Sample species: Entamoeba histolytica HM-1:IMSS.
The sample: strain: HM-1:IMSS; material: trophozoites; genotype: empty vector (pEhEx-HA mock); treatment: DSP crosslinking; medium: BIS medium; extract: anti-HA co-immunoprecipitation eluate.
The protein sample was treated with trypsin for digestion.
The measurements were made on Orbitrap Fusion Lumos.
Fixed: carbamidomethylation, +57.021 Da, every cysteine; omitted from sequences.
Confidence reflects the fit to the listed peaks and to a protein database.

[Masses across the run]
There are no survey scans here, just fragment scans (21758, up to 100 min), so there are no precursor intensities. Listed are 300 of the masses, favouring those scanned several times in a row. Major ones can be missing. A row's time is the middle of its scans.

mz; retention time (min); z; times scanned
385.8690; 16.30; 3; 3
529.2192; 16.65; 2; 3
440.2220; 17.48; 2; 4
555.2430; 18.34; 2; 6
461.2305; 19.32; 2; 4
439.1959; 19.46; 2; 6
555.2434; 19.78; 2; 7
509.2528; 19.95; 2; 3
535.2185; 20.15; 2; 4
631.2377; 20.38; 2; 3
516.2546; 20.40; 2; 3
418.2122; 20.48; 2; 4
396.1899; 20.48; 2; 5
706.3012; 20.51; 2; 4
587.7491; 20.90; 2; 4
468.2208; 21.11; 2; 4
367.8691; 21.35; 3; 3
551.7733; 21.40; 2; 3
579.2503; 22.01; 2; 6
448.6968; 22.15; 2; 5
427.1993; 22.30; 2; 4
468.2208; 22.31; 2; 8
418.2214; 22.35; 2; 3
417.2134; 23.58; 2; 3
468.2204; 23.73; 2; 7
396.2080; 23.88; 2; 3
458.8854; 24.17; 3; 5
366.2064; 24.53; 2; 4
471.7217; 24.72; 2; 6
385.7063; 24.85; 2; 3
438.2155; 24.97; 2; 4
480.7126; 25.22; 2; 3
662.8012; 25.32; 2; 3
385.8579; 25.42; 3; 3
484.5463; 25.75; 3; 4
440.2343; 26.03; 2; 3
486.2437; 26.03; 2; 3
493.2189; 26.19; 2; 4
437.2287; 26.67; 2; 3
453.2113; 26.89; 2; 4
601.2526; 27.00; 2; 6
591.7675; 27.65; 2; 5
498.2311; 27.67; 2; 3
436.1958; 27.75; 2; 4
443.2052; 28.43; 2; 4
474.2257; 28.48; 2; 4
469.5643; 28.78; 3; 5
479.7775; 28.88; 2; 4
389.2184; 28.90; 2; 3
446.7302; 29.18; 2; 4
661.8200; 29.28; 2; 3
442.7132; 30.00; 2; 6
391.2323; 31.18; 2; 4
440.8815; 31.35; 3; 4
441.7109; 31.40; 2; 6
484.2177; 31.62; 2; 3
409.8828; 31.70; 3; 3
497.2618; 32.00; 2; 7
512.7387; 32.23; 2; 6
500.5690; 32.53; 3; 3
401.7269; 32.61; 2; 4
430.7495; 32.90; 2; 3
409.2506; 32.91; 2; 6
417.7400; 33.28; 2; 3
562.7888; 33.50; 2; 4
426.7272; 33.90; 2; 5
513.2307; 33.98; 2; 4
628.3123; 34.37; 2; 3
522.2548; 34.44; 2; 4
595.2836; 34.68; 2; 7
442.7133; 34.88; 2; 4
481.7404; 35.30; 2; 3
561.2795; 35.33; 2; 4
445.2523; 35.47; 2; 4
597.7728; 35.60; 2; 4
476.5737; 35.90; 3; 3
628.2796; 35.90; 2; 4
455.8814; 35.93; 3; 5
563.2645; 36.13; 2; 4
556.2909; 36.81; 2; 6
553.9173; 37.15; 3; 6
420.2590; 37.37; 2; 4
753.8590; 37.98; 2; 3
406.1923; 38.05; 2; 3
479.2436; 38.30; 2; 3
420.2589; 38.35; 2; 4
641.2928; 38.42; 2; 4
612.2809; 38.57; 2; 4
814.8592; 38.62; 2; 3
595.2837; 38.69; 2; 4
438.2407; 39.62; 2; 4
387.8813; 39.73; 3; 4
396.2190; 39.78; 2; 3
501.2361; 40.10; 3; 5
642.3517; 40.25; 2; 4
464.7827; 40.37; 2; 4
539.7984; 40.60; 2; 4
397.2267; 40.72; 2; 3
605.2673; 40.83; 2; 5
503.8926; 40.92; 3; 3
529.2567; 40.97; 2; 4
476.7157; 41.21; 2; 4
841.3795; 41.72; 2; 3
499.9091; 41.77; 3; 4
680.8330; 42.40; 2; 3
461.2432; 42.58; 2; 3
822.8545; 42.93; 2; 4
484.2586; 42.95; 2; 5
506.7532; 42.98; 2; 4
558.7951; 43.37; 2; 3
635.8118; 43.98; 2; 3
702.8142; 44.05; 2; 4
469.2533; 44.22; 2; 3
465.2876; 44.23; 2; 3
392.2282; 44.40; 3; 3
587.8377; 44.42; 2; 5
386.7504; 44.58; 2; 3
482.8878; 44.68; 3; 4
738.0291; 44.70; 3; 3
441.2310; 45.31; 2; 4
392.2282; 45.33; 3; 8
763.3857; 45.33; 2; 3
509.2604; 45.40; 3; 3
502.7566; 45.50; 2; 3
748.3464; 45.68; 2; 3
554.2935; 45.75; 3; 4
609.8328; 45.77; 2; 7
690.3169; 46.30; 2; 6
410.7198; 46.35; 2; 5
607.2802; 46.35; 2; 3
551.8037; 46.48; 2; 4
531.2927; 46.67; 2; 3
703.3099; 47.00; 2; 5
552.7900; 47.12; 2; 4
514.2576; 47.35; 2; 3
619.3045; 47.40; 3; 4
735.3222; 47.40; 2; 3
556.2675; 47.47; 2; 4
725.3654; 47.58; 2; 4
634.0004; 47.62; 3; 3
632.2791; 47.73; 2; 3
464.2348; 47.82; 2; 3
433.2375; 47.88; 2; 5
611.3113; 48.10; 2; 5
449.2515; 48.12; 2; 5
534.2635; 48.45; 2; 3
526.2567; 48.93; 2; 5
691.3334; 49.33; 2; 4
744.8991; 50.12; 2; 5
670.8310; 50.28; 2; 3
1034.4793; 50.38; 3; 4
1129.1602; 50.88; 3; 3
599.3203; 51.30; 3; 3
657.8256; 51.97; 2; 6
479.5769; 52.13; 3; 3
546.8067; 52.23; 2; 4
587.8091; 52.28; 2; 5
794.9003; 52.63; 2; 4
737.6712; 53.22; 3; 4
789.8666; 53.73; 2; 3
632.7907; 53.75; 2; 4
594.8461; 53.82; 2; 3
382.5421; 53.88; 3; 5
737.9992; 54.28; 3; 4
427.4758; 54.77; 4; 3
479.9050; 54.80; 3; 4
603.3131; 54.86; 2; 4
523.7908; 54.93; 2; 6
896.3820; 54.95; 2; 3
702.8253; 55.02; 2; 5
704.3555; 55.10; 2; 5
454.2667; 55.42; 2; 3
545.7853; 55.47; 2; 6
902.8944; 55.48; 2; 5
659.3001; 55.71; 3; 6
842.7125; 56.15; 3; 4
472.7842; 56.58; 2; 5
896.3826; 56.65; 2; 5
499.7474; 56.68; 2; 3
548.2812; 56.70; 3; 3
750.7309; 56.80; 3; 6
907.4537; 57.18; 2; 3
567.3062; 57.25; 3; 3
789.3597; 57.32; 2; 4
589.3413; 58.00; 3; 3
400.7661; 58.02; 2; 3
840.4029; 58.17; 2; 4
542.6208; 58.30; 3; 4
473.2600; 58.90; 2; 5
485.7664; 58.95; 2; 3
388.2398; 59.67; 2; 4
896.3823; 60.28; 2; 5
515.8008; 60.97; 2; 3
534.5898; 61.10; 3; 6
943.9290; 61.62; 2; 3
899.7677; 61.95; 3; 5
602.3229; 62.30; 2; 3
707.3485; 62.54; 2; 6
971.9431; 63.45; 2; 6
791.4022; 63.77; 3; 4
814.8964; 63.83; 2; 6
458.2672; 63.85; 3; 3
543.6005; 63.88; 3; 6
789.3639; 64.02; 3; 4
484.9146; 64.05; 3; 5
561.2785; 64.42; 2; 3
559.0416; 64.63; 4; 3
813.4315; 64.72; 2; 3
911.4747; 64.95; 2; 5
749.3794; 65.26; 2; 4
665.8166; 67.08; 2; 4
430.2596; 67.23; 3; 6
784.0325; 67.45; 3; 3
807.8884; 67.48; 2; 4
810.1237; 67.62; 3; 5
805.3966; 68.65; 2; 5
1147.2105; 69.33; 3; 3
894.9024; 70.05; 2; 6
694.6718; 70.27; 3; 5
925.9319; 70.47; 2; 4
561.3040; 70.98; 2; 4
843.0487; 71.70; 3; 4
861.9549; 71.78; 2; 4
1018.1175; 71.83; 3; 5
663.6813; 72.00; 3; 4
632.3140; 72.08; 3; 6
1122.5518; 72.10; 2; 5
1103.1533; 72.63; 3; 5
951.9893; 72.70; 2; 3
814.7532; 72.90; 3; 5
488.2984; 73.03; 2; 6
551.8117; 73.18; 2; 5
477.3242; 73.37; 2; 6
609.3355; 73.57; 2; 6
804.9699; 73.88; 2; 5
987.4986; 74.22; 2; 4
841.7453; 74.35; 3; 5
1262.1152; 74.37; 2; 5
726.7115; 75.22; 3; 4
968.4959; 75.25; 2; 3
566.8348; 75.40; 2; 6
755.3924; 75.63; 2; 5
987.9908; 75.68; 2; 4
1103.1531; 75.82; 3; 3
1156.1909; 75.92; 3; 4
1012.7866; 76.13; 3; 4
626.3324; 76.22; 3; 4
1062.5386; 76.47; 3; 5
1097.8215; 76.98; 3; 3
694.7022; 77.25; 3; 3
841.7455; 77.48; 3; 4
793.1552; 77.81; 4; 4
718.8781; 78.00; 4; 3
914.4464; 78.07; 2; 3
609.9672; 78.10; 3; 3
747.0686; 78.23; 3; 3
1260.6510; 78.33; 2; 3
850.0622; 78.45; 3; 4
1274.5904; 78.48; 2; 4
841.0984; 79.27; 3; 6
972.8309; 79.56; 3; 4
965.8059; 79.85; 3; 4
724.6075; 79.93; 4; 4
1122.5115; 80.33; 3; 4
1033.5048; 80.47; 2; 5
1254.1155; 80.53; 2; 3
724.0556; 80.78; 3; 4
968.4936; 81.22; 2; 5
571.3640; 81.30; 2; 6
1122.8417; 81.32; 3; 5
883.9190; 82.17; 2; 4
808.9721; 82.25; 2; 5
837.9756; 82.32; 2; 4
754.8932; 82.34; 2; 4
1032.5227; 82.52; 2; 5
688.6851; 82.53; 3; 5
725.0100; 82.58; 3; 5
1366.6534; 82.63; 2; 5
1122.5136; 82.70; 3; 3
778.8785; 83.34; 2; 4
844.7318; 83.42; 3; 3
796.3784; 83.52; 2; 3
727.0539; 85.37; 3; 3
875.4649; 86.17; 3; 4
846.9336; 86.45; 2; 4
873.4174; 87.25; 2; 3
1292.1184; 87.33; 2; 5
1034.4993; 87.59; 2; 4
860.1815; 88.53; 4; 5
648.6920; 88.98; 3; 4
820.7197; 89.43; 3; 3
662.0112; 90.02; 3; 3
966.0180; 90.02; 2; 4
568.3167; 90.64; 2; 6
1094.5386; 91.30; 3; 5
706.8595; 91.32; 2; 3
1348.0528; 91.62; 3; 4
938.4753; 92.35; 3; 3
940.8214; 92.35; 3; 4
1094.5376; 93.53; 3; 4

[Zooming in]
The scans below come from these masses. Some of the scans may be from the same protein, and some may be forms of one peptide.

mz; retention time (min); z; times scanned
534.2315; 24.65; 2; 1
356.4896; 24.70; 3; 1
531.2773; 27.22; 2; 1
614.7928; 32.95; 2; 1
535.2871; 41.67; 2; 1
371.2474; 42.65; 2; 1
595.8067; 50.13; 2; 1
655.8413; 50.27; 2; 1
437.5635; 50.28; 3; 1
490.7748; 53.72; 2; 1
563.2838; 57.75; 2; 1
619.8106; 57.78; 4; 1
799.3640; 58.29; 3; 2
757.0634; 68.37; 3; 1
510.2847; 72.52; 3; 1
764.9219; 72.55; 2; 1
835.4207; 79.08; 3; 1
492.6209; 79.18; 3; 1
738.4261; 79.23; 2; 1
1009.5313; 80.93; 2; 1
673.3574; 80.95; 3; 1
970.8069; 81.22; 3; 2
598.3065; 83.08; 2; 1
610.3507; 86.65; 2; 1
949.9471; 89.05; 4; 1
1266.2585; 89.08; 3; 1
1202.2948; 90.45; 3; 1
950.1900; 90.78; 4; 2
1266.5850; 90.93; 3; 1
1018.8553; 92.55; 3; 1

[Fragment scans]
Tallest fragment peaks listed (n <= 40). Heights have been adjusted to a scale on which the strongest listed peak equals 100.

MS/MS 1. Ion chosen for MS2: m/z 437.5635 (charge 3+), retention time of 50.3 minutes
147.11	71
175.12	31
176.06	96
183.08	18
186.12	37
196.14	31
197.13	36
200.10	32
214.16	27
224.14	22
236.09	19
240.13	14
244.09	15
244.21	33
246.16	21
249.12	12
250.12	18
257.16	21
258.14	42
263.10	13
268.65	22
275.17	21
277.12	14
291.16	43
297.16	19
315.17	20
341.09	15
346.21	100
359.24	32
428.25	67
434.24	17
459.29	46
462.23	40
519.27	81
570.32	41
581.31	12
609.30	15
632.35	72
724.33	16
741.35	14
Best hit: GKEFFDQIAQK
P(correct): 0.99
Source protein: Alcohol dehydrogenase, putative (EHI_088020, C4M6R1)
Peak identities: 346.21: y3, 147.11: y1, 459.29: y4, 258.14: y2-NH3, 570.32: y5-NH3, 462.23: b4, 186.12: b2, 275.17: y2, 257.16: y2-H2O, 315.17: b3, 297.16: b3-H2O, 434.24: a4, 724.33: b6, 609.30: b5, 581.31: a5

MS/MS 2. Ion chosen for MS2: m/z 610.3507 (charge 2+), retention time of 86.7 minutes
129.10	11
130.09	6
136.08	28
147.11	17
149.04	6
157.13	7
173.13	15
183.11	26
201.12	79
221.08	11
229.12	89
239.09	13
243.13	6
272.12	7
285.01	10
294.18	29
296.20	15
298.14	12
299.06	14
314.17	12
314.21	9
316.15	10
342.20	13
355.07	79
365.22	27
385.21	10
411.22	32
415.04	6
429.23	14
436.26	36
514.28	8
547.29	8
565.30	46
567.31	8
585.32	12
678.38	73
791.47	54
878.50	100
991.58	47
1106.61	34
Best hit: LDLSLIEAAFK
P(correct): 0.99
Source protein: Diaphanous protein, putative (EHI_125300, C4M622)
Peak identities: 878.50: y8, 229.12: b2, 201.12: a2, 678.38: y6, 791.47: y7, 991.58: y9, 565.30: y5, 436.26: y4, 1106.61: y10, 411.22: b4-H2O, 294.18: y2, 365.22: y3, 147.11: y1, 429.23: b4, 342.20: b3, 298.14: DLS-H2O internal, 314.17: IEA internal, 129.10: y1-H2O, 385.21: IEAA internal, 316.15: DLS internal, 314.21: a3, 547.29: y5-H2O, 272.12: EAA internal, 243.13: IE internal, 130.09: y1-NH3

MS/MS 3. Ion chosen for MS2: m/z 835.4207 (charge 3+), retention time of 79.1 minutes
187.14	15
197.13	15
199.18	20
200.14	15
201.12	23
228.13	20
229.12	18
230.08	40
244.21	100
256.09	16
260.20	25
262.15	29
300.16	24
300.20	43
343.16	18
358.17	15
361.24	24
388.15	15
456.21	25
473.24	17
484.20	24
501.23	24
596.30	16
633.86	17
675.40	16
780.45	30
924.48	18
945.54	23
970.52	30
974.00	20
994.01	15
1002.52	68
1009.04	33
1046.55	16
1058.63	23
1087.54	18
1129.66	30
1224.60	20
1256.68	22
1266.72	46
Best hit: GTDNLGSAEM[Oxidation]FVHALNGVSNITLK
P(correct): 0.90
Source protein: Diaphanous protein, putative (EHI_125300, C4M622)
Peak identities: 1002.52: y19++, 1266.72: y12, 970.52: y19-CH4SO++, 1129.66: y11, 260.20: y2, 484.20: b5-NH3, 361.24: y3, 501.23: b5, 1058.63: y10, 945.54: y9, 974.00: y18++, 473.24: a5, 633.86: y12++, 256.09: b3-H2O, 675.40: y6, 358.17: NGVS internal, 388.15: b4, 994.01: y19-NH3++
Another precursor seems to contribute: IGGDGVYEFDILHYAGTVTYNAK (3+), giving 228.13: b3, 343.16: b4, 596.30: y5, 924.48: y9, 1087.54: y10, 1224.60: y11

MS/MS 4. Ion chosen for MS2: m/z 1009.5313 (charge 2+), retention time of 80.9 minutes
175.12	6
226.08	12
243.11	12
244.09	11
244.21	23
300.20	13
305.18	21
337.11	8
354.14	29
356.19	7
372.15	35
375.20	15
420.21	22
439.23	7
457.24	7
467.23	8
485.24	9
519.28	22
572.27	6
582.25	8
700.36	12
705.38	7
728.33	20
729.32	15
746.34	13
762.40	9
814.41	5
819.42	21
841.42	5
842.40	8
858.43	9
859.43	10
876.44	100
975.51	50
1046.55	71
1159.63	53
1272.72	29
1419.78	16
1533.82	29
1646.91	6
Best hit: ENQINFLLAVGGGSVVDGTK
P(correct): 0.99
Source protein: Alcohol dehydrogenase, putative (EHI_088020, C4M6R1)
Peak identities: 876.44: y10, 1046.55: y12, 1159.63: y13, 975.51: y11, 372.15: b3, 1533.82: y16, 354.14: b3-H2O, 1272.72: y14, 420.21: y4, 519.28: y5, 305.18: y3, 819.42: y9, 728.33: b6-H2O, 1419.78: y15, 375.20: INF internal, 729.32: b6-NH3, 746.34: b6, 243.11: NQ internal, 226.08: b2-H2O, 244.09: b2, 859.43: b7, 762.40: y8, 485.24: b4, 858.43: y10-H2O, 842.40: b7-NH3, 467.23: b4-H2O, 582.25: b5-NH3, 457.24: a4, 705.38: y7, 356.19: NQI internal, 1646.91: y17, 841.42: b7-H2O

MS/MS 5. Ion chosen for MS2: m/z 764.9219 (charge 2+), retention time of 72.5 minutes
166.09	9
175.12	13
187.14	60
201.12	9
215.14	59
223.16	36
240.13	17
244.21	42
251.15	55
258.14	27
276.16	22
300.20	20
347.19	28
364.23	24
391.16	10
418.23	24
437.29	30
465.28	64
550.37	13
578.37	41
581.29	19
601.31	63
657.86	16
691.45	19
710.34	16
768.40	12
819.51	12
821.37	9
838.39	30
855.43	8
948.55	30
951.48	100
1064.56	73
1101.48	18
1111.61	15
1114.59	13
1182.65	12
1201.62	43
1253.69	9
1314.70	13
Best hit: TLLHIIQEYAAEK
P(correct): 0.99
Source protein: Diaphanous protein, putative (EHI_125300, C4M622)
Peak identities: 951.48: y8, 1064.56: y9, 465.28: b4, 601.31: y10++, 187.14: a2, 215.14: b2, 251.15: LH internal, 1201.62: y10, 578.37: b5, 223.16: LH-CO internal, 948.55: b8, 838.39: y7, 437.29: a4, 347.19: y3, 258.14: y2-H2O, 418.23: y4, 364.23: LLH internal, 276.16: y2, 691.45: b6, 581.29: y5, 657.86: y11++, 710.34: y6, 1111.61: b9, 550.37: a5, 1314.70: y11, 1182.65: b10, 819.51: b7, 1253.69: b11, 821.37: y7-NH3

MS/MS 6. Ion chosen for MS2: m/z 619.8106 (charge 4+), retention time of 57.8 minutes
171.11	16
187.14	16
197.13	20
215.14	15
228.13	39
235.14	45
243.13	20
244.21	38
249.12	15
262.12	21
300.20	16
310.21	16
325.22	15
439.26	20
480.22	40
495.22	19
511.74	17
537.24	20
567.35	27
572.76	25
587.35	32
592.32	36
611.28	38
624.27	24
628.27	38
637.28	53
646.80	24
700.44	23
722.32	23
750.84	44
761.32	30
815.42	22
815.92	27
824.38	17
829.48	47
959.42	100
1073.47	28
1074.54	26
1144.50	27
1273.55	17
Best hit: YVKPVIEFGGIEANPTHETCSK
P(correct): 0.99
Source protein: Alcohol dehydrogenase, putative (EHI_088020, C4M6R1)
Peak identities: 959.42: y8, 637.28: y11++, 829.48: b7, 235.14: a2, 750.84: y14++, 480.22: y8++, 228.13: GGI internal, 628.27: y11-H2O++, 587.35: b5, 761.32: y6, 1073.47: y9, 1144.50: y10, 572.76: y10++, 624.27: y5, 722.32: y13++, 700.44: b6, 262.12: FGG internal, 537.24: y9++, 243.13: IE internal, 197.13: PV internal, 439.26: PVIE internal, 495.22: y4, 824.38: y15++, 1273.55: y11, 310.21: PVI internal, 171.11: GI internal, 325.22: VKP internal, 215.14: IE-CO internal

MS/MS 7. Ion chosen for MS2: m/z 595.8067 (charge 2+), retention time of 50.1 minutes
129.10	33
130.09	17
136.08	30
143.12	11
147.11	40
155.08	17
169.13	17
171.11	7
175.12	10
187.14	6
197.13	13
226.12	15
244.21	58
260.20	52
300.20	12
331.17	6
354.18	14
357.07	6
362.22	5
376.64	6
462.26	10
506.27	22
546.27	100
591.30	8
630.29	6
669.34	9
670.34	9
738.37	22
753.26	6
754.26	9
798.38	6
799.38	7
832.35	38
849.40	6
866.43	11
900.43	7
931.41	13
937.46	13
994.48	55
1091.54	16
Best hit: VPGAQFESDIK
P(correct): 0.99
Source protein: Diaphanous protein, putative (EHI_125300, C4M622)
Peak identities: 546.27: y10++, 994.48: y9, 260.20: y2, 147.11: y1, 129.10: y1-H2O, 738.37: y6, 130.09: y1-NH3, 169.13: a2, 155.08: PG internal, 1091.54: y10, 226.12: PGA internal, 354.18: PGAQ internal, 931.41: b9, 197.13: b2, 937.46: y8, 866.43: y7, 462.26: y4, 591.30: y5, 849.40: y7-NH3, 630.29: PGAQFE internal, 798.38: b8-H2O

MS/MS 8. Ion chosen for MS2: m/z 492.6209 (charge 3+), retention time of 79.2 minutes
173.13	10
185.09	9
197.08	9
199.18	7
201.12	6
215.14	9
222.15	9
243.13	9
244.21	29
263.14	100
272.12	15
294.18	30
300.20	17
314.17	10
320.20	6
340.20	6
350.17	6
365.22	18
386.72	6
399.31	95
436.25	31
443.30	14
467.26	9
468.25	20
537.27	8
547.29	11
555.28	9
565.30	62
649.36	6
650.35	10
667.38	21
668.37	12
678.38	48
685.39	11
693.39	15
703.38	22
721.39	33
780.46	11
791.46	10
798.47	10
Relative to scan 2, this peptide measures about 256.15 Da heavier. Shared peaks include scan 2's y2, y3, y4, y5, y6 and y7. Shifted by that mass: scan 2's b4 to 685.39 (b6 here).
Best hit: QKLDLSLIEAAFK
P(correct): 0.99
Source protein: Diaphanous protein, putative (EHI_125300, C4M622)
Peak identities: 565.30: y5, 678.38: y6, 436.25: y4, 294.18: y2, 667.38: b6-H2O, 468.25: b4-NH3, 365.22: y3, 272.12: EAA internal, 685.39: b6, 547.29: y5-H2O, 780.46: b7-H2O, 314.17: IEA internal, 798.47: b7, 791.46: y7, 467.26: b4-H2O

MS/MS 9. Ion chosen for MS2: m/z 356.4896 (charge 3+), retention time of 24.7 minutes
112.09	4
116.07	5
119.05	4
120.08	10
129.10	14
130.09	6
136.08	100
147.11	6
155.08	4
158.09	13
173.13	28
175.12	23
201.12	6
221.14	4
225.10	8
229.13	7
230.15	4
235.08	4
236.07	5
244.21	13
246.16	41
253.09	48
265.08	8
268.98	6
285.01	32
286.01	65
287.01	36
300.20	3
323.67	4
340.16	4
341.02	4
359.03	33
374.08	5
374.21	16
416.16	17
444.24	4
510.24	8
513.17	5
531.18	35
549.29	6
Best hit: DHYDYQAR
P(correct): 0.99
Source protein: Alcohol dehydrogenase, putative (EHI_088020, C4M6R1)
Peak identities: 136.08: immonium Y, 253.09: b2, 246.16: y2, 531.18: b4, 175.12: y1, 416.16: b3, 374.21: y3, 158.09: y1-NH3, 225.10: a2, 229.13: y2-NH3, 513.17: b4-H2O, 112.09: immonium R-NH3, 235.08: b2-H2O

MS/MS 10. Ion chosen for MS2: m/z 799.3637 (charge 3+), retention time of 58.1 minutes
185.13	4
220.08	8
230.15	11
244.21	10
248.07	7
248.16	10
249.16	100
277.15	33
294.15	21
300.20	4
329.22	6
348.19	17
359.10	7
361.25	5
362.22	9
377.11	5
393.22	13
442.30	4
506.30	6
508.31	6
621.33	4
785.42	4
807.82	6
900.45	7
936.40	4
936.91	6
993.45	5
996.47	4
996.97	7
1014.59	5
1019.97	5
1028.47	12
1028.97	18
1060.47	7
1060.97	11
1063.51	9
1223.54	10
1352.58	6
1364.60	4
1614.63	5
Best hit: YIALGM[Oxidation]EHTYSNDTYDIVM[Oxidation]K
P(correct): 0.90
Source protein: Alcohol dehydrogenase, putative (EHI_088020, C4M6R1)
Peak identities: 249.16: a2, 277.15: b2, 294.15: y2, 1028.97: y18-CH4SO++ isotope, 348.19: b3, 393.22: y3, 1028.47: y18-CH4SO++, 1060.97: y18++ isotope, 230.15: y2-CH4SO, 1060.47: y18++, 329.22: y3-CH4SO, 506.30: y4, 185.13: IA internal, 442.30: y4-CH4SO, 1364.60: y11, 621.33: y5
Another precursor seems to contribute: CSECYDNYFITK (2+), giving 248.07: b2, 248.16: y2, 361.25: y3, 377.11: b3, 508.31: y4, 785.42: y6, 900.45: y7, 1063.51: y8, 1223.54: y9, 1352.58: y10

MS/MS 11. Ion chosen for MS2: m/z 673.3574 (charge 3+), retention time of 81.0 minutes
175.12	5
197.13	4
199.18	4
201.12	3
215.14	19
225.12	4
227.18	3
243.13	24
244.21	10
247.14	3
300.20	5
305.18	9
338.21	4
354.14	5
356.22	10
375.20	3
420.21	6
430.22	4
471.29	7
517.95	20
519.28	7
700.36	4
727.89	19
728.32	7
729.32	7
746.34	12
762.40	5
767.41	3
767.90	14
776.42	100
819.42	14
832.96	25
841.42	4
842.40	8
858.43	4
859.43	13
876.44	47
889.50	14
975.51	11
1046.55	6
Same neutral mass as scan 4, at another charge and at about the same time. Recurring here: that scan's y3, y4, y5, y8, y9, y10, y11 and y12.
Best hit: ENQINFLLAVGGGSVVDGTK
P(correct): 0.99
Source protein: Alcohol dehydrogenase, putative (EHI_088020, C4M6R1)
Peak identities: 876.44: y10, 819.42: y9, 859.43: b7, 746.34: b6, 975.51: y11, 305.18: y3, 842.40: b7-NH3, 519.28: y5, 729.32: b6-NH3, 420.21: y4, 1046.55: y12, 354.14: b3-H2O, 762.40: y8, 858.43: y10-H2O, 841.42: b7-H2O, 767.41: y16++, 375.20: INF internal

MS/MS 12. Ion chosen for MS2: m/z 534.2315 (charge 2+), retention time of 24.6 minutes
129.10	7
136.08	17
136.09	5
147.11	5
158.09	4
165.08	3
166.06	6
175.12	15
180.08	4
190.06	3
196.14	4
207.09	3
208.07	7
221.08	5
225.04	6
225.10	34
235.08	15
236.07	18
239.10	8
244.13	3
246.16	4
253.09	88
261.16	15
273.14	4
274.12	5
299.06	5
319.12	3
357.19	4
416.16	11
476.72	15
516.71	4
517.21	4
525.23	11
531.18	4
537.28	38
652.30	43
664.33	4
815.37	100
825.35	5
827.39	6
The same neutral mass as scan 9, in a different charge state and at about the same time. Shared peaks include that scan's b2, b3, b4, y1 and y2.
Best hit: DHYDYQAR
P(correct): 0.99
Source protein: Alcohol dehydrogenase, putative (EHI_088020, C4M6R1)
Peak identities: 815.37: y6, 253.09: b2, 652.30: y5, 537.28: y4, 225.10: a2, 136.08: immonium Y, 476.72: y7++, 235.08: b2-H2O, 175.12: y1, 525.23: prec-H2O++, 416.16: b3, 531.18: b4, 246.16: y2, 158.09: y1-NH3, 357.19: y3-NH3

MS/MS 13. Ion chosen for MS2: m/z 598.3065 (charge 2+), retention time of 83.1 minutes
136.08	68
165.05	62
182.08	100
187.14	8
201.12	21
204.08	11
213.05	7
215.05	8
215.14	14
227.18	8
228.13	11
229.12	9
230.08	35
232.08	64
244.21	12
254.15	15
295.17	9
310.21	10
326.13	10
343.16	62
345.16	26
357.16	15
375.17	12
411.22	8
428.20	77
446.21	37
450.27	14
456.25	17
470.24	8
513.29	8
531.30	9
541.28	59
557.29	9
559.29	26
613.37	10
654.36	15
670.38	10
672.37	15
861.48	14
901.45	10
Best hit: ACLTILNDIY
P(correct): 0.99
Source protein: Alcohol dehydrogenase, putative (EHI_088020, C4M6R1)
Peak identities: 182.08: y1, 428.20: b4-H2O, 136.08: immonium Y, 232.08: b2, 343.16: LND internal, 541.28: b5-H2O, 446.21: b4, 230.08: ND internal, 345.16: b3, 559.29: b5, 201.12: DI-CO internal, 456.25: ILND internal, 654.36: b6-H2O, 672.37: b6, 357.16: CLT-H2O internal, 215.14: LT internal, 375.17: CLT internal, 204.08: a2, 228.13: LN internal, 901.45: b8, 229.12: DI internal, 531.30: a5, 295.17: y2, 227.18: IL internal, 187.14: LT-CO internal

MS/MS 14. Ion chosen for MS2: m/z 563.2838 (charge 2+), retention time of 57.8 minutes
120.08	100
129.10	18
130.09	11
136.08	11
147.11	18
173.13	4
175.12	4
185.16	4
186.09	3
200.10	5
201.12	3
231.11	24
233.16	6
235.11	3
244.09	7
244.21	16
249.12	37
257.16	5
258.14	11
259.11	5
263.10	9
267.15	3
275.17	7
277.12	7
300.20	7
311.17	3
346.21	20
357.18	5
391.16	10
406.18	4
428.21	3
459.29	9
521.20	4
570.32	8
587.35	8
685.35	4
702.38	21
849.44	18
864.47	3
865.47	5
Relative to scan 1, the neutral mass is about 185.12 Da lighter. Recurring here: that scan's y1, y2, y3 and y4. Moved by the same mass: scan 1's b4 to 277.12 (b2 here).
Best hit: EFFDQIAQK
P(correct): 0.99
Source protein: Alcohol dehydrogenase, putative (EHI_088020, C4M6R1)
Peak identities: 120.08: immonium F, 249.12: a2, 702.38: y6, 346.21: y3, 849.44: y7, 129.10: y1-H2O, 147.11: y1, 130.09: y1-NH3, 258.14: y2-NH3, 391.16: FDQ internal, 263.10: FD internal, 459.29: y4, 587.35: y5, 570.32: y5-NH3, 275.17: y2, 244.09: DQ internal, 277.12: b2, 257.16: y2-H2O, 200.10: AQ internal, 259.11: b2-H2O, 357.18: DQI internal, 685.35: y6-NH3, 406.18: b3-H2O, 521.20: b4-H2O, 235.11: FD-CO internal, 428.21: DQIA internal

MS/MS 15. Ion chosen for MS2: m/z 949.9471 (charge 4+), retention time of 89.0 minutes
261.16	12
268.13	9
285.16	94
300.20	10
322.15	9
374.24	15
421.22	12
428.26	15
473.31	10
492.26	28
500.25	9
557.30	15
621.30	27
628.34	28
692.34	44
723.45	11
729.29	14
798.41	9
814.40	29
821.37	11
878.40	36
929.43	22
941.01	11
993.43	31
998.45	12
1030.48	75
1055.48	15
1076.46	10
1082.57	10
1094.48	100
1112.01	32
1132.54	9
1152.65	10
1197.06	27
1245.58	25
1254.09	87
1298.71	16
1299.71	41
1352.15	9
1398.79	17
Best hit: NGIIDSFVHVYEQYIGHYQENPVTDGEAEAVM[Oxidation]R
P(correct): 0.90
Source protein: Alcohol dehydrogenase, putative (EHI_088020, C4M6R1)
Peak identities: 1094.48: y10, 285.16: b3, 1254.09: b21++, 1030.48: y10-CH4SO, 692.34: y6, 878.40: y8, 993.43: y9, 814.40: y8-CH4SO, 492.26: y4, 628.34: y6-CH4SO, 621.30: y5, 1197.06: b20++, 1245.58: b21-NH3++, 929.43: y9-CH4SO, 428.26: y4-CH4SO, 557.30: y5-CH4SO, 421.22: y3, 1082.57: b10, 1076.46: y10-H2O, 1132.54: b19++, 1352.15: b23++, 268.13: b3-NH3, 322.15: y2

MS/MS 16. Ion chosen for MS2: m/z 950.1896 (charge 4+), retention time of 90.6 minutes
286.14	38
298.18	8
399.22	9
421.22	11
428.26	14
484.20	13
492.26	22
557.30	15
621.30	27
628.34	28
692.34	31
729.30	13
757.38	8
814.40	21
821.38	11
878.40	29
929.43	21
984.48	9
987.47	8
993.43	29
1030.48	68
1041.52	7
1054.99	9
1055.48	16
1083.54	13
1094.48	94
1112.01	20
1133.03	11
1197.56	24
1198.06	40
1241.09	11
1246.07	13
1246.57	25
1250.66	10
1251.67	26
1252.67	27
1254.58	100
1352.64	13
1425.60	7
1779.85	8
Relative to scan 15, the neutral mass is about 0.97 Da heavier. Recurring here: scan 15's y3, y4, y5, y6, y8, y9 and y10. Shifted by that mass, divided by the ion's charge: that scan's b10 to 1083.54, b19++ to 1133.03, b20++ to 1197.56, b21++ to 1254.58, b23++ to 1352.64.
Best hit: N[Deamidated]GIIDSFVHVYEQYIGHYQENPVTDGEAEAVM[Oxidation]R
P(correct): 0.95
Source protein: Alcohol dehydrogenase, putative (EHI_088020, C4M6R1)
Peak identities: 1254.58: b21++, 1094.48: y10, 1030.48: y10-CH4SO, 1198.06: b20++ isotope, 286.14: b3, 692.34: y6, 878.40: y8, 993.43: y9, 628.34: y6-CH4SO, 621.30: y5, 1246.57: b21-NH3++ isotope, 1197.56: b20++, 492.26: y4, 814.40: y8-CH4SO, 929.43: y9-CH4SO, 557.30: y5-CH4SO, 428.26: y4-CH4SO, 1352.64: b23++, 1246.07: b21-NH3++, 1083.54: b10, 421.22: y3, 821.38: y7, 1133.03: b19++, 399.22: b4, 984.48: b9, 757.38: y7-CH4SO, 1779.85: b15, 298.18: PVT internal, 987.47: b17++

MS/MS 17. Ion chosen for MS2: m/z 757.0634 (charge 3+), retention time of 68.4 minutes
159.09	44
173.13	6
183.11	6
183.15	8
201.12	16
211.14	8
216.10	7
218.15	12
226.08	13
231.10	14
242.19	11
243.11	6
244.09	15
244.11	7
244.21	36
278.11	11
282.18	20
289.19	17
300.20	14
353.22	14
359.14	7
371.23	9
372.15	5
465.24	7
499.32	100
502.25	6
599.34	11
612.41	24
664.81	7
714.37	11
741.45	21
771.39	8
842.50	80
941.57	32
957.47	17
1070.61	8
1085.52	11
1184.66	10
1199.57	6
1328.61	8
Best hit: LKEEVDGWQNEVTEIPLAAK
P(correct): 0.99
Source protein: Diaphanous protein, putative (EHI_125300, C4M622)
Peak identities: 499.32: y5, 842.50: y8, 159.09: immonium W, 941.57: y9, 612.41: y6, 741.45: y7, 282.18: PLA internal, 957.47: b8, 289.19: y3, 201.12: y2-NH3, 244.09: NE internal, 353.22: b3-H2O, 231.10: TE internal, 226.08: NE-H2O internal, 218.15: y2, 599.34: b5, 242.19: b2, 1085.52: b9, 714.37: b6, 1184.66: y11, 371.23: b3, 211.14: IP internal, 183.15: IP-CO internal, 1070.61: y10, 771.39: b7, 1328.61: b11, 664.81: b11++, 216.10: NE-CO internal, 244.11: GW internal, 359.14: DGW internal, 1199.57: b10, 243.11: QN internal, 372.15: QNE internal

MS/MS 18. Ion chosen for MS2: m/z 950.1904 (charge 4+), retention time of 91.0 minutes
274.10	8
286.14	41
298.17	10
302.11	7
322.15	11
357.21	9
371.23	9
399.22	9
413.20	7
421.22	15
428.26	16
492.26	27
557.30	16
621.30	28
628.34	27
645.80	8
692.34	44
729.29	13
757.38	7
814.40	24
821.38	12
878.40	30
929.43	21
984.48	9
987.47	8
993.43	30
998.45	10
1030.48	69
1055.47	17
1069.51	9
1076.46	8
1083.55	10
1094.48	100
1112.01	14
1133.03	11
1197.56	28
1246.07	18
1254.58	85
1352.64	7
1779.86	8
Same precursor as scan 16 and at about the same time. Recurring here: scan 16's b23++, y4, y5, y6, y7, y8, y9 and y10.
Best hit: N[Deamidated]GIIDSFVHVYEQYIGHYQENPVTDGEAEAVM[Oxidation]R
P(correct): 0.98
Source protein: Alcohol dehydrogenase, putative (EHI_088020, C4M6R1)
Peak identities: 1094.48: y10, 1254.58: b21++, 1030.48: y10-CH4SO, 692.34: y6, 286.14: b3, 878.40: y8, 993.43: y9, 621.30: y5, 1197.56: b20++, 628.34: y6-CH4SO, 492.26: y4, 814.40: y8-CH4SO, 929.43: y9-CH4SO, 1246.07: b21-NH3++, 557.30: y5-CH4SO, 428.26: y4-CH4SO, 821.38: y7, 322.15: y2, 1133.03: b19++, 1083.55: b10, 984.48: b9, 399.22: b4, 371.23: a4, 1779.86: b15, 274.10: TDG internal, 645.80: y12++, 987.47: b17++, 1076.46: y10-H2O, 757.38: y7-CH4SO, 1352.64: b23++, 413.20: PVTD internal

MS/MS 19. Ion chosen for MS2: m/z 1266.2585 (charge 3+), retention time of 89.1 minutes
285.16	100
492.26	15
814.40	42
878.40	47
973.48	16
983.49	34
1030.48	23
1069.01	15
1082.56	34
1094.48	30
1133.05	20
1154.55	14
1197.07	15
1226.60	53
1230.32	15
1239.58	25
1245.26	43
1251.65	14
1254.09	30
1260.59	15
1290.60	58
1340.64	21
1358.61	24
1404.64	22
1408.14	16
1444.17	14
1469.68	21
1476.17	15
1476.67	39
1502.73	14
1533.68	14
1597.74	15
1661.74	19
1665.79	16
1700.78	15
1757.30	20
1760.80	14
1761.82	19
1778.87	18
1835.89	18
The same neutral mass as scan 15, at another charge and at about the same time. Recurring here: that scan's b3, b10, b20++, b21++, y4, y8 and y10.
Best hit: NGIIDSFVHVYEQYIGHYQENPVTDGEAEAVM[Oxidation]R
P(correct): 0.90
Source protein: Alcohol dehydrogenase, putative (EHI_088020, C4M6R1)
Peak identities: 285.16: b3, 1290.60: y12, 1226.60: y12-CH4SO, 878.40: y8, 814.40: y8-CH4SO, 1476.67: y25++ isotope, 983.49: b9, 1082.56: b10, 1254.09: b21++, 1094.48: y10, 1030.48: y10-CH4SO, 1404.64: y13, 1469.68: y14-CH4SO, 1340.64: y13-CH4SO, 1661.74: y15, 1761.82: y16-CH4SO isotope, 1778.87: b15, 1835.89: b16, 1665.79: b14, 492.26: y4, 1476.17: y25++, 1597.74: y15-CH4SO, 1197.07: b20++, 1444.17: y25-CH4SO++, 1533.68: y14, 1502.73: b13, 1760.80: y16-CH4SO

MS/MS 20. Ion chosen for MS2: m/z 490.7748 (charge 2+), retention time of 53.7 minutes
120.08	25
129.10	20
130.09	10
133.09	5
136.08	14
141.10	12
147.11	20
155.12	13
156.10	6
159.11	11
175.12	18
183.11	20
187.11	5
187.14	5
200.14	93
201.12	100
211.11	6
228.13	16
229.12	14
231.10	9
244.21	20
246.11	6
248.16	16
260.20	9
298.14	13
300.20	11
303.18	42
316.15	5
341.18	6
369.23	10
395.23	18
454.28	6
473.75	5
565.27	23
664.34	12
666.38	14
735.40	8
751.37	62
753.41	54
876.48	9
Best hit: NLSGTLFTK
P(correct): 0.99
Source protein: Diaphanous protein, putative (EHI_125300, C4M622)
Peak identities: 200.14: a2, 753.41: y7, 120.08: immonium F, 147.11: y1, 129.10: y1-H2O, 395.23: y3, 228.13: b2, 248.16: y2, 666.38: y6, 298.14: b3-NH3, 130.09: y1-NH3, 735.40: y7-H2O, 246.11: SGT internal, 211.11: b2-NH3

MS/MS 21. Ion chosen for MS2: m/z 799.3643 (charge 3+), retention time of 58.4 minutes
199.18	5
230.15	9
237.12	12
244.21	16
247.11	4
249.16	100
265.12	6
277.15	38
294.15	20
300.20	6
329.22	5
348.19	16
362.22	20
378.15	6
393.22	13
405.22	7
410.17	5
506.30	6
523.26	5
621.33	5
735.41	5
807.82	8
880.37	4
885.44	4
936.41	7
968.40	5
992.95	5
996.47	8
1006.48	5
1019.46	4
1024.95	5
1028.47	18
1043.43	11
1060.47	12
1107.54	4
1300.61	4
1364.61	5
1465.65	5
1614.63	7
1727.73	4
The same precursor as scan 10 and at about the same time. Recurring here: that scan's b2, b3, y2, y3, y4, y5, y11 and y18++.
Best hit: YIALGM[Oxidation]EHTYSNDTYDIVM[Oxidation]K
P(correct): 0.99
Source protein: Alcohol dehydrogenase, putative (EHI_088020, C4M6R1)
Peak identities: 249.16: a2, 277.15: b2, 294.15: y2, 1028.47: y18-CH4SO++, 348.19: b3, 393.22: y3, 1060.47: y18++, 237.12: TY-CO internal, 230.15: y2-CH4SO, 936.41: y16-CH4SO++, 506.30: y4, 265.12: TY internal, 329.22: y3-CH4SO, 992.95: y17-CH4SO++, 1024.95: y17++, 968.40: y16++, 1364.61: y11, 621.33: y5, 1465.65: y12, 885.44: y7, 1300.61: y11-CH4SO, 247.11: VM[Oxidation] internal

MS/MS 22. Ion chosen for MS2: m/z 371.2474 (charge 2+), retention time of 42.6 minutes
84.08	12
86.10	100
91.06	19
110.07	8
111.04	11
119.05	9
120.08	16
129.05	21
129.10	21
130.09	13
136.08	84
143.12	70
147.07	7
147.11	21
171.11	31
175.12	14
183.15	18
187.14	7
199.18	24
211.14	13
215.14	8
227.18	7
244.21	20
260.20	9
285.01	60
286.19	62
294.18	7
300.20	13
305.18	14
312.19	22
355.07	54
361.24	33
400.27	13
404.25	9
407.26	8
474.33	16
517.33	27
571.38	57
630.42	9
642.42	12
Best hit: VAPITLK
P(correct): 0.98
Source protein: Alcohol dehydrogenase, putative (EHI_088020, C4M6R1)
Peak identities: 86.10: immonium L/I, 143.12: a2, 286.19: y5++, 571.38: y5, 361.24: y3, 171.11: b2, 312.19: PIT internal, 147.11: y1, 129.10: y1-H2O, 183.15: PI-CO internal, 474.33: y4, 130.09: y1-NH3, 211.14: PI internal, 84.08: immonium K-NH3, 642.42: y6, 260.20: y2, 215.14: IT internal, 294.18: PIT-H2O internal, 187.14: IT-CO internal

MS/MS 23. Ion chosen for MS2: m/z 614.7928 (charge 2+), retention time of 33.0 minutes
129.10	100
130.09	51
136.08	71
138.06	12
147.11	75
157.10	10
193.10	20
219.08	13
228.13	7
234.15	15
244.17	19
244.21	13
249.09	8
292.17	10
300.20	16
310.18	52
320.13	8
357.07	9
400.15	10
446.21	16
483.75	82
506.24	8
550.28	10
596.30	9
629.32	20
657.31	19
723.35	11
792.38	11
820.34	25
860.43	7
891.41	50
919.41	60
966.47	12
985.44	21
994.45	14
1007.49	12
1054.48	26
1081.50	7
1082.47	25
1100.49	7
Best hit: FDSRPCGVYK
P(correct): 0.99
Source protein: Alcohol dehydrogenase, putative (EHI_088020, C4M6R1)
Peak identities: 129.10: y1-H2O, 483.75: y8++, 147.11: y1, 136.08: immonium Y, 919.41: b8, 310.18: y2, 130.09: y1-NH3, 891.41: a8, 1054.48: a9, 1082.47: b9, 820.34: b7, 723.35: y6, 157.10: GV internal, 292.17: y2-H2O, 506.24: b4

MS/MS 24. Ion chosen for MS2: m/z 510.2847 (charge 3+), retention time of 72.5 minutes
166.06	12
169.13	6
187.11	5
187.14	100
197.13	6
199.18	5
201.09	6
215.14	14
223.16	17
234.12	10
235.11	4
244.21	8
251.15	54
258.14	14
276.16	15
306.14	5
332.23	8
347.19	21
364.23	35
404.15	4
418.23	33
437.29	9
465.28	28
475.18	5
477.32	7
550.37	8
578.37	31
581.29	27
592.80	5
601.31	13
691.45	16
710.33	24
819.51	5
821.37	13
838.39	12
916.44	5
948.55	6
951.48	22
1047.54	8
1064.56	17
The same neutral mass as scan 5, in a different charge state and at about the same time. The peaks in common include that scan's y3, y4, y5, y6, y7, y8, y9 and y10++.
Best hit: TLLHIIQEYAAEK
P(correct): 0.99
Source protein: Diaphanous protein, putative (EHI_125300, C4M622)
Peak identities: 187.14: a2, 251.15: LH internal, 364.23: LLH internal, 418.23: y4, 578.37: b5, 465.28: b4, 581.29: y5, 710.33: y6, 951.48: y8, 347.19: y3, 223.16: LH-CO internal, 1064.56: y9, 691.45: b6, 276.16: y2, 215.14: b2, 258.14: y2-H2O, 601.31: y10++, 821.37: y7-NH3, 838.39: y7, 437.29: a4, 550.37: a5, 1047.54: y9-NH3, 477.32: LLHI internal, 948.55: b8, 201.09: AE internal, 197.13: b2-H2O, 819.51: b7, 592.80: y10-NH3++, 306.14: YAA internal, 235.11: YA internal

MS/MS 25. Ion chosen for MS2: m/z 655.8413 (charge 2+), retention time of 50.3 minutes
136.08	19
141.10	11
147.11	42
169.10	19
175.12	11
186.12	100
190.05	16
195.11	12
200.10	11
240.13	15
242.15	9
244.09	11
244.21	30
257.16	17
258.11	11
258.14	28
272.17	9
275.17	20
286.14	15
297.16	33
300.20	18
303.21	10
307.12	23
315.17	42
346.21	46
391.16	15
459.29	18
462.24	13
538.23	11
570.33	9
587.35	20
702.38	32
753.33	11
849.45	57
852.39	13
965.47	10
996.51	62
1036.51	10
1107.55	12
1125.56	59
Same neutral mass as scan 1, at another charge and at about the same time. The peaks in common include scan 1's b2, b3, b4, y1, y2, y3 and y4.
Best hit: GKEFFDQIAQK
P(correct): 0.99
Source protein: Alcohol dehydrogenase, putative (EHI_088020, C4M6R1)
Peak identities: 186.12: b2, 996.51: y8, 1125.56: y9, 849.45: y7, 346.21: y3, 315.17: b3, 147.11: y1, 297.16: b3-H2O, 702.38: y6, 258.14: y2-NH3, 587.35: y5, 275.17: y2, 169.10: b2-NH3, 459.29: y4, 257.16: y2-H2O, 391.16: FDQ internal, 852.39: b7, 462.24: b4, 1107.55: y9-H2O, 244.09: DQ internal, 538.23: FFDQ internal, 200.10: AQ internal, 1036.51: b9, 965.47: b8, 242.15: QI internal, 570.33: y5-NH3

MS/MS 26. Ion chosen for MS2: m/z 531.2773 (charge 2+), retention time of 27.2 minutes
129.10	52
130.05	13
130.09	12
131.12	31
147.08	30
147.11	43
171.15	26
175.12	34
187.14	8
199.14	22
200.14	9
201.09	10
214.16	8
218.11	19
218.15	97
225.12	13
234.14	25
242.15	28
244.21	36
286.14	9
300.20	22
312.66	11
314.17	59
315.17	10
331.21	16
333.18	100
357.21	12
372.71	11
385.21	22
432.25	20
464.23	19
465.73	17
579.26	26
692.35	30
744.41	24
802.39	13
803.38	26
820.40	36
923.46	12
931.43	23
Best hit: IQQIDTESK
P(correct): 0.99
Source protein: Diaphanous protein, putative (EHI_125300, C4M622)
Peak identities: 129.10: y1-H2O, 147.11: y1, 820.40: y7, 692.35: y6, 242.15: b2, 579.26: y5, 803.38: y7-NH3, 234.14: y2, 931.43: y8-NH3, 464.23: y4, 465.73: y8-H2O++, 225.12: b2-NH3, 802.39: y7-H2O, 130.09: y1-NH3, 214.16: a2

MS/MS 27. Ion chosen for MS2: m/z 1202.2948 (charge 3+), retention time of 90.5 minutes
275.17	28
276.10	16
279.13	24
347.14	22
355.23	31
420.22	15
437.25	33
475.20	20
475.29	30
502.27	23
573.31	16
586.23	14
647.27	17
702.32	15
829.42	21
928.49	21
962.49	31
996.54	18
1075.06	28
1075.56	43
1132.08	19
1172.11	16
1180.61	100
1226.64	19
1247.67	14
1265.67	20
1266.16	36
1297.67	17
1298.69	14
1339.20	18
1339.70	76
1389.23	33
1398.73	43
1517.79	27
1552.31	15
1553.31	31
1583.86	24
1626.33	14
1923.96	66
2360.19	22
Best hit: LIQM[Oxidation]AQQVFGIPNPKPEDAITATENFFLSIGAK
P(correct): 0.99
Source protein: Alcohol dehydrogenase, putative (EHI_088020, C4M6R1)
Peak identities: 1180.61: y22++, 1923.96: y18, 1075.56: b9, 1398.73: y13, 1266.16: y24++ isotope, 437.25: PNPK internal, 962.49: y18++, 355.23: b3, 475.29: y5, 275.17: y3, 1075.06: y20++, 502.27: b4, 2360.19: y22, 347.14: QM[Oxidation]A internal, 829.42: b7, 928.49: b8, 475.20: QM[Oxidation]AQ internal, 1265.67: y24++, 1226.64: y11, 1132.08: y21++, 996.54: y9, 1339.20: y25++, 1297.67: y12, 276.10: QM[Oxidation] internal, 573.31: b5, 1172.11: y22-NH3++, 1552.31: y29++

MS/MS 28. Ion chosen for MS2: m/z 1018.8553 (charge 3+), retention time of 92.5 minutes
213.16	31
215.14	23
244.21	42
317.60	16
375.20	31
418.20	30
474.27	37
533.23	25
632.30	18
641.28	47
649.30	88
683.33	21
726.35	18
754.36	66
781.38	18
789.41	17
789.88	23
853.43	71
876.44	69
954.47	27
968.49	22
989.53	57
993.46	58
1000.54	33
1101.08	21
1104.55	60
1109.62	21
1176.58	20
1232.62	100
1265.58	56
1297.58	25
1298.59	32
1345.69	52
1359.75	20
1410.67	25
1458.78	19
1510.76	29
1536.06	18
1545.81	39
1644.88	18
Best hit: HNQNFIVTGDNGLVSLIQDISSEVVAER
P(correct): 0.99
Source protein: WD domain containing protein (EHI_140750, C4M3P7)
Peak identities: 1232.62: y11, 649.30: b12++, 853.43: b7, 876.44: y8, 754.36: b6, 1104.55: y10, 989.53: y9, 1345.69: y12, 641.28: b5, 1545.81: y14, 474.27: y4, 1298.59: b12 isotope, 375.20: y3, 213.16: IV internal, 954.47: b8, 1410.67: b13, 1297.58: b12, 789.88: b15-H2O++, 1458.78: y13, 1644.88: y15, 789.41: y7

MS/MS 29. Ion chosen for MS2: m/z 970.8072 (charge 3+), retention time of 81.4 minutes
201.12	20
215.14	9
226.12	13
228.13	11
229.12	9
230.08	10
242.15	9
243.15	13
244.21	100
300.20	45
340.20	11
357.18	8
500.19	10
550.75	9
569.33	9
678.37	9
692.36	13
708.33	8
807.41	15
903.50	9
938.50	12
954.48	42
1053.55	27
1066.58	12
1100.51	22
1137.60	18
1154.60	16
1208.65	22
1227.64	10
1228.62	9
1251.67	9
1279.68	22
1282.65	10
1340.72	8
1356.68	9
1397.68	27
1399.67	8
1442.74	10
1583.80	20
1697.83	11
Best hit: NKTPEEVCAAINSVDQTVFEETSTIK
P(correct): 0.90
Source protein: Diaphanous protein, putative (EHI_125300, C4M622)
Peak identities: 954.48: y8, 1053.55: y9, 1397.68: y12, 1100.51: b10, 1583.80: y14, 1154.60: y10, 807.41: y7, 226.12: b2-NH3, 243.15: b2, 1697.83: y15, 1282.65: y11, 550.75: b10++, 678.37: y6
Another precursor seems to contribute: LGLTNYAAAYCTGLLLAR (2+), giving 1066.58: y9, 1137.60: y10, 1208.65: y11, 1279.68: y12, 1442.74: y13

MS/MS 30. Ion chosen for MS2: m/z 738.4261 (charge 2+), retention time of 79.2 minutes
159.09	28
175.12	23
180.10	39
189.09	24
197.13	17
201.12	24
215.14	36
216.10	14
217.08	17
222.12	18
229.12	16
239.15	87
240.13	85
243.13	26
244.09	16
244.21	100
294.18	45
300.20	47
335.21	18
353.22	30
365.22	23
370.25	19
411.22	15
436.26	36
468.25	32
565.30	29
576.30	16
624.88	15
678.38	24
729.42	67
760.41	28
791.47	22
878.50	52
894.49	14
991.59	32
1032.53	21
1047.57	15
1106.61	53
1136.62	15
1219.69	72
The same neutral mass as scan 8, at another charge and at about the same time. Recurring here: that scan's y2, y3, y4, y5, y6 and y7.
Best hit: QKLDLSLIEAAFK
P(correct): 0.99
Source protein: Diaphanous protein, putative (EHI_125300, C4M622)
Peak identities: 239.15: b2-H2O, 240.13: b2-NH3, 1219.69: y11, 729.42: prec-H2O++, 1106.61: y10, 878.50: y8, 294.18: y2, 215.14: IE-CO internal, 436.26: y4, 991.59: y9, 468.25: b4-NH3, 353.22: b3-NH3, 565.30: y5, 243.13: IE internal, 678.38: y6, 201.12: LS internal, 365.22: y3, 791.47: y7, 370.25: b3, 229.12: LD internal

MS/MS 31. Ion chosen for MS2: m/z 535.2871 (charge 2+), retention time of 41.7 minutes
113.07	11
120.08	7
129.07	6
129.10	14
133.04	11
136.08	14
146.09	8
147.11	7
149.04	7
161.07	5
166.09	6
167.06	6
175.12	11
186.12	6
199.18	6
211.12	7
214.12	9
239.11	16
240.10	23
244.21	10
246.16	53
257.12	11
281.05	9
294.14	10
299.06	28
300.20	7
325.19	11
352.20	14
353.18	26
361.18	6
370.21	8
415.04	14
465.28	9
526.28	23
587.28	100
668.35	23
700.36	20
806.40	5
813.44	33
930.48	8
Best hit: QQLIPEDAR
P(correct): 0.99
Source protein: Alcohol dehydrogenase, putative (EHI_088020, C4M6R1)
Peak identities: 587.28: y5, 246.16: y2, 813.44: y7, 353.18: b3-NH3, 240.10: b2-NH3, 526.28: prec-H2O++, 700.36: y6, 239.11: b2-H2O, 352.20: b3-H2O, 175.12: y1, 257.12: b2, 294.14: y5++, 465.28: b4-H2O, 370.21: b3, 361.18: y3, 806.40: b7-H2O

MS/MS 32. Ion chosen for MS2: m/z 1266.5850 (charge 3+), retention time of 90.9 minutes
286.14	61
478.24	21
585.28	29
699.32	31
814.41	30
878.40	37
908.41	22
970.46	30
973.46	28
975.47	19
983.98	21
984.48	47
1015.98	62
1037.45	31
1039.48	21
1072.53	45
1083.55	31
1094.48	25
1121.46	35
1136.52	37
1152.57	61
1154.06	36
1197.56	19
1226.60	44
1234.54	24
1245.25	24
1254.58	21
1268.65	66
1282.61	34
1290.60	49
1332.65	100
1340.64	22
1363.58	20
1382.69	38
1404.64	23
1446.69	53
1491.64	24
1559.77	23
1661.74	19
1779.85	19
Same neutral mass as scan 18, in a different charge state and at about the same time. Recurring here: that scan's b3, b9, b10, b15, b20++, b21++, y8 and y10.
Best hit: N[Deamidated]GIIDSFVHVYEQYIGHYQENPVTDGEAEAVM[Oxidation]R
P(correct): 0.85
Source protein: Alcohol dehydrogenase, putative (EHI_088020, C4M6R1)
Peak identities: 286.14: b3, 1290.60: y12, 984.48: b9, 1226.60: y12-CH4SO, 878.40: y8, 1083.55: b10, 814.41: y8-CH4SO, 1094.48: y10, 1245.25: prec-CH4SO+++, 1404.64: y13, 1340.64: y13-CH4SO, 1254.58: b21++, 1661.74: y15, 1779.85: b15, 1197.56: b20++

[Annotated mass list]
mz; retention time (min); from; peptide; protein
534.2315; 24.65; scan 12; DHYDYQAR; Alcohol dehydrogenase, putative (C4M6R1)
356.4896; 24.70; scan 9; DHYDYQAR; Alcohol dehydrogenase, putative (C4M6R1)
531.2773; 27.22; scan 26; IQQIDTESK; Diaphanous protein, putative (C4M622)
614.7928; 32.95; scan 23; FDSRPCGVYK; Alcohol dehydrogenase, putative (C4M6R1)
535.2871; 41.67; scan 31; QQLIPEDAR; Alcohol dehydrogenase, putative (C4M6R1)
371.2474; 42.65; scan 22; VAPITLK; Alcohol dehydrogenase, putative (C4M6R1)
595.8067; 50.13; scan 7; VPGAQFESDIK; Diaphanous protein, putative (C4M622)
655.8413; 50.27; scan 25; GKEFFDQIAQK; Alcohol dehydrogenase, putative (C4M6R1)
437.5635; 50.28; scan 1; GKEFFDQIAQK; Alcohol dehydrogenase, putative (C4M6R1)
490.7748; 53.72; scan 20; NLSGTLFTK; Diaphanous protein, putative (C4M622)
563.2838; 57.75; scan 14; EFFDQIAQK; Alcohol dehydrogenase, putative (C4M6R1)
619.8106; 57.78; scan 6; YVKPVIEFGGIEANPTHETCSK; Alcohol dehydrogenase, putative (C4M6R1)
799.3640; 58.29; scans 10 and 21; YIALGM[Oxidation]EHTYSNDTYDIVM[Oxidation]K; Alcohol dehydrogenase, putative (C4M6R1)
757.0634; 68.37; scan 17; LKEEVDGWQNEVTEIPLAAK; Diaphanous protein, putative (C4M622)
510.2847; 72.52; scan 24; TLLHIIQEYAAEK; Diaphanous protein, putative (C4M622)
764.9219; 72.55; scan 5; TLLHIIQEYAAEK; Diaphanous protein, putative (C4M622)
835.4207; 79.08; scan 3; GTDNLGSAEM[Oxidation]FVHALNGVSNITLK; Diaphanous protein, putative (C4M622)
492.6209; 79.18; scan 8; QKLDLSLIEAAFK; Diaphanous protein, putative (C4M622)
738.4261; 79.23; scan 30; QKLDLSLIEAAFK; Diaphanous protein, putative (C4M622)
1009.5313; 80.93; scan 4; ENQINFLLAVGGGSVVDGTK; Alcohol dehydrogenase, putative (C4M6R1)
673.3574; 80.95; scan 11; ENQINFLLAVGGGSVVDGTK; Alcohol dehydrogenase, putative (C4M6R1)
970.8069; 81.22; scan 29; NKTPEEVCAAINSVDQTVFEETSTIK; Diaphanous protein, putative (C4M622)
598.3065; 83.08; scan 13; ACLTILNDIY; Alcohol dehydrogenase, putative (C4M6R1)
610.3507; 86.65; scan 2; LDLSLIEAAFK; Diaphanous protein, putative (C4M622)
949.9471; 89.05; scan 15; NGIIDSFVHVYEQYIGHYQENPVTDGEAEAVM[Oxidation]R; Alcohol dehydrogenase, putative (C4M6R1)
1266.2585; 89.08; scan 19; NGIIDSFVHVYEQYIGHYQENPVTDGEAEAVM[Oxidation]R; Alcohol dehydrogenase, putative (C4M6R1)
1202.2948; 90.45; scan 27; LIQM[Oxidation]AQQVFGIPNPKPEDAITATENFFLSIGAK; Alcohol dehydrogenase, putative (C4M6R1)
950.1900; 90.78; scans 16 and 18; N[Deamidated]GIIDSFVHVYEQYIGHYQENPVTDGEAEAVM[Oxidation]R; Alcohol dehydrogenase, putative (C4M6R1)
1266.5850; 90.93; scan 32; N[Deamidated]GIIDSFVHVYEQYIGHYQENPVTDGEAEAVM[Oxidation]R; Alcohol dehydrogenase, putative (C4M6R1)
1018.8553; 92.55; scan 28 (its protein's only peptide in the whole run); HNQNFIVTGDNGLVSLIQDISSEVVAER; WD domain containing protein (C4M3P7) (rests on one peptide)

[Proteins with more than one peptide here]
- Scans 1, 4, 6, 9, 10, 11, 12, 13, 14, 15, 16, 18, 19, 21, 22, 23, 25, 27, 31 and 32: 12 peptides of Alcohol dehydrogenase, putative (EHI_088020, C4M6R1). These scans cover residues 25-33, 55-76, 83-122, 192-224, 229-243, 306-338, 347-367 and 373-382 of its 382 residues.
- Scans 2, 3, 5, 7, 8, 17, 20, 24, 26, 29 and 30: 9 peptides of Diaphanous protein, putative (EHI_125300, C4M622). These scans cover residues 542-550, 746-754, 763-775, 817-842, 866-889 and 971-1014 of its 1183 residues.